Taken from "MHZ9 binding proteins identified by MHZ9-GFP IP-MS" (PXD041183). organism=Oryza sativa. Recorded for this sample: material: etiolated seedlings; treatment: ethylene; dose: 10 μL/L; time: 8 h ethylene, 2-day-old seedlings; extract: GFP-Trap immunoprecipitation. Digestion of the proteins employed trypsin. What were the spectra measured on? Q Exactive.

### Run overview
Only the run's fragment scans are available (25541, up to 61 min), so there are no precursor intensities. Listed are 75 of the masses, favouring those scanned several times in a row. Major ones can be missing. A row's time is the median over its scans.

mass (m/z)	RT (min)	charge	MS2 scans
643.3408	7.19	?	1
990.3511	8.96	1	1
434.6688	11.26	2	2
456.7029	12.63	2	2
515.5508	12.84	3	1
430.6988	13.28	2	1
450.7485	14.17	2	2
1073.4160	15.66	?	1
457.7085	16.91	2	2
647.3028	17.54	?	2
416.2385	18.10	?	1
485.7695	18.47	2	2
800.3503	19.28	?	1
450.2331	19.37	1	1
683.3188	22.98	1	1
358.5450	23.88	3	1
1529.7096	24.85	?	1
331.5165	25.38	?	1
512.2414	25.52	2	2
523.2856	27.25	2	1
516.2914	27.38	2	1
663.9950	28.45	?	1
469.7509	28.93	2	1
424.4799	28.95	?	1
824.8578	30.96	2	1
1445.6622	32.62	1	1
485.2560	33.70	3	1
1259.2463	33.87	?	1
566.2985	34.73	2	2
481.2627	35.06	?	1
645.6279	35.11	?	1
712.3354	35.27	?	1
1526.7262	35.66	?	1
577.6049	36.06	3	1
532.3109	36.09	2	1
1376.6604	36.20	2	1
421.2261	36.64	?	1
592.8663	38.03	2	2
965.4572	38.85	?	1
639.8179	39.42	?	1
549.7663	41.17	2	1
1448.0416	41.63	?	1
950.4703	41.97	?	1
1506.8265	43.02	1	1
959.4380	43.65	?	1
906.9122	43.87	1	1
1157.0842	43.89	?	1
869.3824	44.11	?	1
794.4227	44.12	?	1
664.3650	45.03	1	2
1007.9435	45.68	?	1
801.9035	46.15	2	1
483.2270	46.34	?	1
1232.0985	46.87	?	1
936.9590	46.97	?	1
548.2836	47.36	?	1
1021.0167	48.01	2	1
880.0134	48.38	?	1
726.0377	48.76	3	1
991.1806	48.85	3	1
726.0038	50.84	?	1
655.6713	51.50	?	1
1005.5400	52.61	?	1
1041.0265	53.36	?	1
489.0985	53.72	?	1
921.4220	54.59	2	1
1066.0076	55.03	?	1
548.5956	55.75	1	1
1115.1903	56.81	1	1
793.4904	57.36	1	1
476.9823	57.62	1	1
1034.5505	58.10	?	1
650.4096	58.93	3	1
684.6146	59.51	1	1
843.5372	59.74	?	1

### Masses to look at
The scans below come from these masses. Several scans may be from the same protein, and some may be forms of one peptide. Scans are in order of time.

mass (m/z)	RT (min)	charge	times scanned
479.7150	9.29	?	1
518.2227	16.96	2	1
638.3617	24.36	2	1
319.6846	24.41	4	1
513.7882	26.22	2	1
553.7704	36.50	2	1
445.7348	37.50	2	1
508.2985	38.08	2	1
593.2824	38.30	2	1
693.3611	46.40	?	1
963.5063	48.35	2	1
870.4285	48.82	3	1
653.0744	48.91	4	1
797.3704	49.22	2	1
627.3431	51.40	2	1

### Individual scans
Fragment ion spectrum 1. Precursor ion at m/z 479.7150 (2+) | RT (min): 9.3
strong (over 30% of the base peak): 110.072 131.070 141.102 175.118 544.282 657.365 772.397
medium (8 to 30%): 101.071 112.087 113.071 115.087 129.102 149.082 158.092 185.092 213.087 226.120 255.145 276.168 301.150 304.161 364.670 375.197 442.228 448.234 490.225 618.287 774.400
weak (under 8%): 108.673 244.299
Call: DPQQDAER
Match confidence: very strong
Protein: quinol--cytochrome-c reductase (OsJ_06940, B9F0A5)
Identified fragments:
101.071 → immonium Q
112.087 → immonium R-NH3
158.092 → y1-NH3
175.118 → y1
185.092 → a2
213.087 → b2
304.161 → y2
364.670 → y6-H2O++
375.197 → y3
490.225 → y4
618.287 → y5

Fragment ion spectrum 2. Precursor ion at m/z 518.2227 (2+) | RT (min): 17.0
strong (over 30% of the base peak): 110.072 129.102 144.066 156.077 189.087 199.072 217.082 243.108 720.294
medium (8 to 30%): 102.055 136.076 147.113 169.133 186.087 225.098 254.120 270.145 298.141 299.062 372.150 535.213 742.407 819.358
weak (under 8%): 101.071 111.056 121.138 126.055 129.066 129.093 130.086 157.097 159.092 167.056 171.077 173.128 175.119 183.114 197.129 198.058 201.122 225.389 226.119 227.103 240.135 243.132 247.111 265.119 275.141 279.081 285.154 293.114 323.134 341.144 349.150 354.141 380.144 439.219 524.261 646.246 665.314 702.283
Call: DTVGQYESH
Match confidence: very strong
Protein: Sucrose synthase 1 (SUS1, P31924) (or a close relative)
Identified fragments:
101.071 → immonium Q
102.055 → immonium E
110.072 → immonium H
129.102 → int. VG-CO
136.076 → immonium Y
156.077 → y1
157.097 → int. VG
173.128 → int. TV-CO
183.114 → int. TV-H2O
186.087 → int. GQ
189.087 → a2
199.072 → b2-H2O
201.122 → int. TV
217.082 → b2
225.098 → y2-H2O
243.108 → y2
265.119 → int. YE-CO
285.154 → int. VGQ
293.114 → int. YE
298.141 → b3-H2O
323.134 → y5-H2O++
349.150 → int. GQY
354.141 → y3-H2O
372.150 → y3
380.144 → int. YES
535.213 → y4
646.246 → y5-NH3
702.283 → y6-H2O
720.294 → y6
819.358 → y7

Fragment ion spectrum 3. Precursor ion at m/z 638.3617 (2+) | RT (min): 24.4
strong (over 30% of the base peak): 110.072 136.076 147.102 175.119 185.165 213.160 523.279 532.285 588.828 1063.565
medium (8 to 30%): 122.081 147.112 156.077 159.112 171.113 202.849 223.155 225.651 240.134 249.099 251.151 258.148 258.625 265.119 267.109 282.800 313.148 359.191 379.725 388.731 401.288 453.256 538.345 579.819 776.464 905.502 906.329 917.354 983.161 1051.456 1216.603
Call: VLGTEHTHILR
Match confidence: very strong
Protein: Sucrose synthase 1 (SUS1, P31924) (or a close relative)
Identified fragments:
110.072 → immonium H
171.113 → int. LG
175.119 → y1
185.165 → a2
213.160 → b2
223.155 → int. HI-CO
249.099 → int. EH-H2O
251.151 → int. HI
267.109 → int. EH
379.725 → y6-H2O++
388.731 → y6++
401.288 → y3
453.256 → y7++
523.279 → y9-H2O++
532.285 → y9++
538.345 → y4
579.819 → y10-H2O++
588.828 → y10++
776.464 → y6
905.502 → y7
1063.565 → y9

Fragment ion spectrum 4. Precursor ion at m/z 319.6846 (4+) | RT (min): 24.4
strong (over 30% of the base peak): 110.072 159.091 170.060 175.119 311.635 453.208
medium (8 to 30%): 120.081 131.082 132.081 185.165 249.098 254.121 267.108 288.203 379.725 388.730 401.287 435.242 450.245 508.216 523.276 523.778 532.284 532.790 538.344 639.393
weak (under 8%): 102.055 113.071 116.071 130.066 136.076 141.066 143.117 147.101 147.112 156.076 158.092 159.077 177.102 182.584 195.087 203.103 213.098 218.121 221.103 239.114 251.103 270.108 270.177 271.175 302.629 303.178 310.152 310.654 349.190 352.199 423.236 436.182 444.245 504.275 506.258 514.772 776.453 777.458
Same neutral mass as scan 3, at another charge and at about the same time. Recurring here: scan 3's y1, y3, y4, y6, y6++ and y9++.
Call: VLGTEHTHILR
Match confidence: very strong
Protein: Sucrose synthase 1 (SUS1, P31924) (or a close relative)
Identified fragments:
102.055 → immonium E
110.072 → immonium H
158.092 → y1-NH3
175.119 → y1
185.165 → a2
271.175 → y2-NH3
288.203 → y2
352.199 → int. THI
379.725 → y6-H2O++
388.730 → y6++
401.287 → y3
444.245 → y7-H2O++
523.276 → y9-H2O++
523.778 → y9-NH3++
532.284 → y9++
532.790 → y9++ 13C
538.344 → y4
639.393 → y5
776.453 → y6

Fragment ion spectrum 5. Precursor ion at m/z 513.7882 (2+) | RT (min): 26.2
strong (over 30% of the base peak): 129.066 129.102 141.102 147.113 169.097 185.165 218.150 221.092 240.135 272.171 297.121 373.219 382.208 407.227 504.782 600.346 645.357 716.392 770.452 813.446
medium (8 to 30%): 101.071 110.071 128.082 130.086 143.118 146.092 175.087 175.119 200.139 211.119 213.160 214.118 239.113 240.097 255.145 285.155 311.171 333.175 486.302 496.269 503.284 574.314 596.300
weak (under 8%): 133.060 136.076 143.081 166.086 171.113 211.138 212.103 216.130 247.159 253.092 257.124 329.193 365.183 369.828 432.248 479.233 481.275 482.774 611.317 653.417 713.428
Call: QQGLNITPR
Match confidence: very strong
Protein: Sucrose synthase 1 (SUS1, P31924) (or a close relative)
Identified fragments:
101.071 → a1
175.119 → y1
239.113 → b2-H2O
240.097 → b2-NH3
255.145 → y2-NH3
257.124 → b2
272.171 → y2
285.155 → int. GLN
297.121 → b3-NH3
373.219 → y3
486.302 → y4
504.782 → precursor-H2O++
600.346 → y5
713.428 → y6
770.452 → y7
Likely co-fragmented peptide: LVPAAAAVDAK, charge 2, m/z 513.30; its peaks: y1 147.113, b2 213.160, y2 218.150, y3 333.175, y4 432.248, y5 503.284, y7 645.357, y8 716.392, y9 813.446

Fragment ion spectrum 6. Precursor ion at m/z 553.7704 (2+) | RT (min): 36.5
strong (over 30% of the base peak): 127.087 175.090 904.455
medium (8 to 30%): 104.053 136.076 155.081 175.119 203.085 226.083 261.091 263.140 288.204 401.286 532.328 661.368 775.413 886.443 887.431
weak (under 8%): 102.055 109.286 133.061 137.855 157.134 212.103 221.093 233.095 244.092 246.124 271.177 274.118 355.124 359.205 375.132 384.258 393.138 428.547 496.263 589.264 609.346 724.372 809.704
Call: AMENEMLLR
Match confidence: very strong
Protein: Sucrose synthase 1 (SUS1, P31924) (or a close relative)
Identified fragments:
102.055 → immonium E
104.053 → immonium M
175.090 → a2
175.119 → y1
203.085 → b2
226.083 → int. EN-H2O
233.095 → int. ME-CO
244.092 → int. EN
261.091 → int. ME
271.177 → y2-NH3
288.204 → y2
375.132 → int. MEN
384.258 → y3-NH3
401.286 → y3
532.328 → y4
661.368 → y5
775.413 → y6
886.443 → y7-H2O
887.431 → y7-NH3
904.455 → y7
Likely co-fragmented peptide: YGAGIGPGVYDIHSPR, charge 3, m/z 553.61; its peaks: b2 221.093, y3 359.205, y4 496.263, y5 609.346, y6 724.372

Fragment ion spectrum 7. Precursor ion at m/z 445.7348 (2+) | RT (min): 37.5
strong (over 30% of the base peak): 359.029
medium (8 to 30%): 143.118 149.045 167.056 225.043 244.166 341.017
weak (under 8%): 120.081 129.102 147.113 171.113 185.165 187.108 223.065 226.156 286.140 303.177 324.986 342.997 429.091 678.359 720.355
Call: GIDVFDPK
Match confidence: moderate
Protein: Sucrose synthase 1 (SUS1, P31924) (or a close relative), if the peptide is right
Identified fragments:
120.081 → immonium F
129.102 → y1-H2O
143.118 → a2
147.113 → y1
171.113 → b2
226.156 → y2-H2O
244.166 → y2
286.140 → b3
720.355 → y6

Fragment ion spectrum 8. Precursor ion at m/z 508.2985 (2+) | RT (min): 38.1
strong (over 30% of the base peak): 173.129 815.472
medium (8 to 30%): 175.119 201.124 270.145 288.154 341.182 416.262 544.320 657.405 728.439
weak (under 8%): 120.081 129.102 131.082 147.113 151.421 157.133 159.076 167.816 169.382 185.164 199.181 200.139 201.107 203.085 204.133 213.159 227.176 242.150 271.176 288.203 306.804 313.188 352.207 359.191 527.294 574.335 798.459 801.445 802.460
Call: SLSALQGALR
Match confidence: very strong
Protein: Sucrose synthase 1 (SUS1, P31924)
Identified fragments:
131.082 → int. SA-CO
159.076 → int. SA
173.129 → a2
175.119 → y1
201.124 → b2
242.150 → int. LQ
270.145 → b3-H2O
271.176 → y2-NH3
288.154 → b3
288.203 → y2
313.188 → int. ALQ
341.182 → b4-H2O
359.191 → b4
416.262 → y4
527.294 → y5-NH3
544.320 → y5
657.405 → y6
728.439 → y7
815.472 → y8

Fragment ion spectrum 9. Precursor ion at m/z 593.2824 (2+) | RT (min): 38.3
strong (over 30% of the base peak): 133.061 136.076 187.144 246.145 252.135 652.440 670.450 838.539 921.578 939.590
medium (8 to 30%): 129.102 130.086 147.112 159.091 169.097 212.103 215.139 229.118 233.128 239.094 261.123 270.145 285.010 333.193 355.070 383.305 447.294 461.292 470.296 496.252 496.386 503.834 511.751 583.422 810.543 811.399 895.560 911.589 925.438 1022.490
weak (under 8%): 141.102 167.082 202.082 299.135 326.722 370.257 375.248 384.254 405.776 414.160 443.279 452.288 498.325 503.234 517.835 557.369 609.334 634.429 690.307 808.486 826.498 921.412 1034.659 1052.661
Call: YPNSDLYWK
Match confidence: very strong
Protein: Sucrose synthase 1 (SUS1, P31924) (or a close relative)
Identified fragments:
129.102 → y1-H2O
130.086 → y1-NH3
136.076 → immonium Y
147.112 → y1
159.091 → immonium W
233.128 → a2
261.123 → b2
299.135 → int. PNS
333.193 → y2
414.160 → int. PNSD
496.252 → y3
503.234 → y8-NH3++
511.751 → y8++
609.334 → y4
690.307 → b6
811.399 → y6
925.438 → y7
1022.490 → y8

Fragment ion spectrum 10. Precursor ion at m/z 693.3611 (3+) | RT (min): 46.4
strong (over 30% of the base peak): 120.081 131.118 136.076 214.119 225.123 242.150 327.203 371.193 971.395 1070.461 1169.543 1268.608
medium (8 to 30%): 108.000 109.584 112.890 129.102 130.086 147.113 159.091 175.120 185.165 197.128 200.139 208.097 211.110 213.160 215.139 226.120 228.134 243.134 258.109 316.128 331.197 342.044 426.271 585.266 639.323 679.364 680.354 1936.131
Call: LQELVNLVVVC[+57.0215]GDHGNPSK
Match confidence: very strong
Protein: Sucrose synthase 1 (SUS1, P31924)
Identified fragments:
129.102 → y1-H2O
130.086 → y1-NH3
147.113 → y1
185.165 → int. LV-CO
200.139 → int. NL-CO
213.160 → int. LV
214.119 → y4-H2O++
215.139 → int. EL-CO
225.123 → b2-NH3
228.134 → int. NL
242.150 → b2
243.134 → int. EL
258.109 → int. QE
327.203 → int. LVN
331.197 → y3
371.193 → b3
426.271 → int. VNLV
585.266 → y11++
639.323 → y6
680.354 → b6-NH3
971.395 → y9
1070.461 → y10
1169.543 → y11
1268.608 → y12

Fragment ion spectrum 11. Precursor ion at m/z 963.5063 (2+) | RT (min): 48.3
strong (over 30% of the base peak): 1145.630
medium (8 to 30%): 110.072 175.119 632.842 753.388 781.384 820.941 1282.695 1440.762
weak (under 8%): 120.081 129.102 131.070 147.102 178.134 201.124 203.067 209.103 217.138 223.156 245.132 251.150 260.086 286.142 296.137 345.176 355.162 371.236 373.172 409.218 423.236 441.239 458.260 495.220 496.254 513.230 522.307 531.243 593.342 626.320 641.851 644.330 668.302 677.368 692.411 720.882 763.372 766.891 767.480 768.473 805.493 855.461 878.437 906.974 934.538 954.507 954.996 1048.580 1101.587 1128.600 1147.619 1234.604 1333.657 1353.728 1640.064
Call: IGDSLSAHPNELVAVFTR
Match confidence: very strong
Protein: Sucrose synthase 1 (SUS1, P31924)
Identified fragments:
110.072 → immonium H
120.081 → immonium F
175.119 → y1
201.124 → int. SL
203.067 → int. DS
209.103 → int. AH
286.142 → b3
296.137 → int. SAH
345.176 → a4
355.162 → b4-H2O
373.172 → b4
409.218 → int. LSAH
423.236 → y3
522.307 → y4
593.342 → y5
626.320 → b7-H2O
632.842 → y11-H2O++
641.851 → y11++
644.330 → b7
677.368 → y12++
692.411 → y6
720.882 → y13++
753.388 → a8
763.372 → b8-H2O
781.384 → b8
805.493 → y7
820.941 → y15++
878.437 → b9
906.974 → y17++
934.538 → y8
954.507 → precursor-H2O++
954.996 → precursor-NH3++
1048.580 → y9
1128.600 → y10-NH3
1145.630 → y10
1234.604 → b12
1282.695 → y11
1353.728 → y12
1440.762 → y13

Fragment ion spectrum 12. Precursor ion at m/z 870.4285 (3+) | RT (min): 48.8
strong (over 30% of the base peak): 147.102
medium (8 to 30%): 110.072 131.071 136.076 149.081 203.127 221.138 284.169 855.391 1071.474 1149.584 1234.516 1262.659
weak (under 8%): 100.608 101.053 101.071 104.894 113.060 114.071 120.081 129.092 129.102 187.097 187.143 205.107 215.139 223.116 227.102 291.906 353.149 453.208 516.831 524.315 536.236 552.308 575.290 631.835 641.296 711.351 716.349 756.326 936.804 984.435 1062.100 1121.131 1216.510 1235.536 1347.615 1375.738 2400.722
Call: LTSLHPEIEELLYSEVDNNEHK
Match confidence: very strong
Protein: Sucrose synthase 1 (SUS1, P31924)
Identified fragments:
110.072 → immonium H
129.102 → y1-H2O
136.076 → immonium Y
187.143 → a2
215.139 → b2
227.102 → int. PE
284.169 → y2
524.315 → a5
536.236 → y9++
552.308 → b5
575.290 → b10++
631.835 → b11++
641.296 → y5
711.351 → int. PEIEEL
756.326 → y6
855.391 → y7
984.435 → y8
1071.474 → y9
1149.584 → b10
1216.510 → y10-H2O
1234.516 → y10
1262.659 → b11
1347.615 → y11
1375.738 → b12

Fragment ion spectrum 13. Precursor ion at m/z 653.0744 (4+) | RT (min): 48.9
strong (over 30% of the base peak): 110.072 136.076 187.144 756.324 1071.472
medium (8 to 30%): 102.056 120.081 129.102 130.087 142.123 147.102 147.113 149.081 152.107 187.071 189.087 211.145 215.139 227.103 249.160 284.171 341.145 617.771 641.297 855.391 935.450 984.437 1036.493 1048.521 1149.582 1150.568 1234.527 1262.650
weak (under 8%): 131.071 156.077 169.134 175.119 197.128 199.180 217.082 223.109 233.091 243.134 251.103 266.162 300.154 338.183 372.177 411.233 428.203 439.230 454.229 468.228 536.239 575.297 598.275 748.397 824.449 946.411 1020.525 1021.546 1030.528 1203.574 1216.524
Same neutral mass as scan 12, in a different charge state and at about the same time. The peaks in common include scan 12's y2, y5, y6, y7, y8, y9, y9++ and y10.
Call: LTSLHPEIEELLYSEVDNNEHK
Match confidence: very strong
Protein: Sucrose synthase 1 (SUS1, P31924)
Identified fragments:
102.056 → immonium E
110.072 → immonium H
129.102 → y1-H2O
130.087 → y1-NH3
136.076 → immonium Y
147.113 → y1
187.144 → a2
189.087 → int. TS
197.128 → b2-H2O
215.139 → b2
217.082 → int. SE
223.109 → int. YS-CO
227.103 → int. PE
233.091 → int. YS-H2O
243.134 → int. EI
251.103 → int. YS
266.162 → y2-H2O
284.171 → y2
338.183 → int. SLH
372.177 → int. EIE
428.203 → y7++
439.230 → int. TSLH
536.239 → y9++
575.297 → b10++
598.275 → int. PEIEE
617.771 → y10++
641.297 → y5
756.324 → y6
855.391 → y7
984.437 → y8
1020.525 → b9
1071.472 → y9
1149.582 → b10
1216.524 → y10-H2O
1234.527 → y10
1262.650 → b11

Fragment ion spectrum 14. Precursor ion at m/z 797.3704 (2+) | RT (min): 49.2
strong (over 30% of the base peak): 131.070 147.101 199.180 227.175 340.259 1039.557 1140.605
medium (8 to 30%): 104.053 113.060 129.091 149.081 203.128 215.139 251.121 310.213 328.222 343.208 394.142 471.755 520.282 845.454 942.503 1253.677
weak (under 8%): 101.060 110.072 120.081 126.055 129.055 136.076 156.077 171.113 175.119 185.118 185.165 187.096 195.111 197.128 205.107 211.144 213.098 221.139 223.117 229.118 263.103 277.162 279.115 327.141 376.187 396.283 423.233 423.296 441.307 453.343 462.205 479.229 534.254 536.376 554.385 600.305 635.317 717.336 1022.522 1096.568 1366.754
Call: unknown

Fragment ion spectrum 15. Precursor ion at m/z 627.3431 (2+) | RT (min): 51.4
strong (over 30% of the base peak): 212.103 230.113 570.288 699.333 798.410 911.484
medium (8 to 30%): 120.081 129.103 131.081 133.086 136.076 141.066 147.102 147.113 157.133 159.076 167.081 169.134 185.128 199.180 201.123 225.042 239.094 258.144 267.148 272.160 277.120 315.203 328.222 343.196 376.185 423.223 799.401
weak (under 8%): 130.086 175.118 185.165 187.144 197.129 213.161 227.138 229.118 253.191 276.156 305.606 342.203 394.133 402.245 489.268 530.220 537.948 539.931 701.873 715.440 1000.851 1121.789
Call: ASALLVEFFEK
Match confidence: very strong
Protein: Sucrose synthase 1 (SUS1, P31924) (or a close relative)
Identified fragments:
120.081 → immonium F
129.103 → y1-H2O
130.086 → y1-NH3
131.081 → a2
141.066 → b2-H2O
147.113 → y1
157.133 → int. AL-CO
159.076 → b2
185.128 → int. AL
185.165 → int. LV-CO
201.123 → int. VE-CO
212.103 → b3-H2O
213.161 → int. LV
229.118 → int. VE
230.113 → b3
258.144 → y2-H2O
272.160 → int. SAL
276.156 → y2
277.120 → int. EF
315.203 → a4
342.203 → int. LVE
343.196 → b4
376.185 → int. VEF
423.223 → y3
489.268 → int. LVEF
570.288 → y4
699.333 → y5
911.484 → y7

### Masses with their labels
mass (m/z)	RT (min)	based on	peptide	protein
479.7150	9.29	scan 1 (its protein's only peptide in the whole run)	DPQQDAER	quinol--cytochrome-c reductase (B9F0A5) (rests on one peptide)
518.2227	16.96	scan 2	DTVGQYESH	SUS1 (or a close relative)
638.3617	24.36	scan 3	VLGTEHTHILR	SUS1 (or a close relative)
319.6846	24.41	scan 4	VLGTEHTHILR	SUS1 (or a close relative)
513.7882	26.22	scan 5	QQGLNITPR	SUS1 (or a close relative)
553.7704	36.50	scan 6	AMENEMLLR	SUS1 (or a close relative)
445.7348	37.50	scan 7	GIDVFDPK (uncertain)	SUS1 (or a close relative), if the peptide is right
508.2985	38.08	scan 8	SLSALQGALR	SUS1
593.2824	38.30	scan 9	YPNSDLYWK	SUS1 (or a close relative)
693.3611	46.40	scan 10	LQELVNLVVVC[+57.0215]GDHGNPSK	SUS1
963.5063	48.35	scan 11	IGDSLSAHPNELVAVFTR	SUS1
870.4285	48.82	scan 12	LTSLHPEIEELLYSEVDNNEHK	SUS1
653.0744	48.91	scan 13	LTSLHPEIEELLYSEVDNNEHK	SUS1
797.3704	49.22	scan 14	not assigned	-
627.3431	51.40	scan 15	ASALLVEFFEK	SUS1 (or a close relative)

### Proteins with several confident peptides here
- Scans 2, 3, 4, 5, 6, 8, 9, 10, 11, 12, 13 and 15: 10 peptides of Sucrose synthase 1 (SUS1, P31924). These scans cover residues 20-37, 205-214, 317-325, 328-336, 359-369, 448-456, 494-502, 546-567, 603-621 and 723-733 of its 816 residues. 6 of the peptides could also come from a close relative. Scan 7 may belong here too.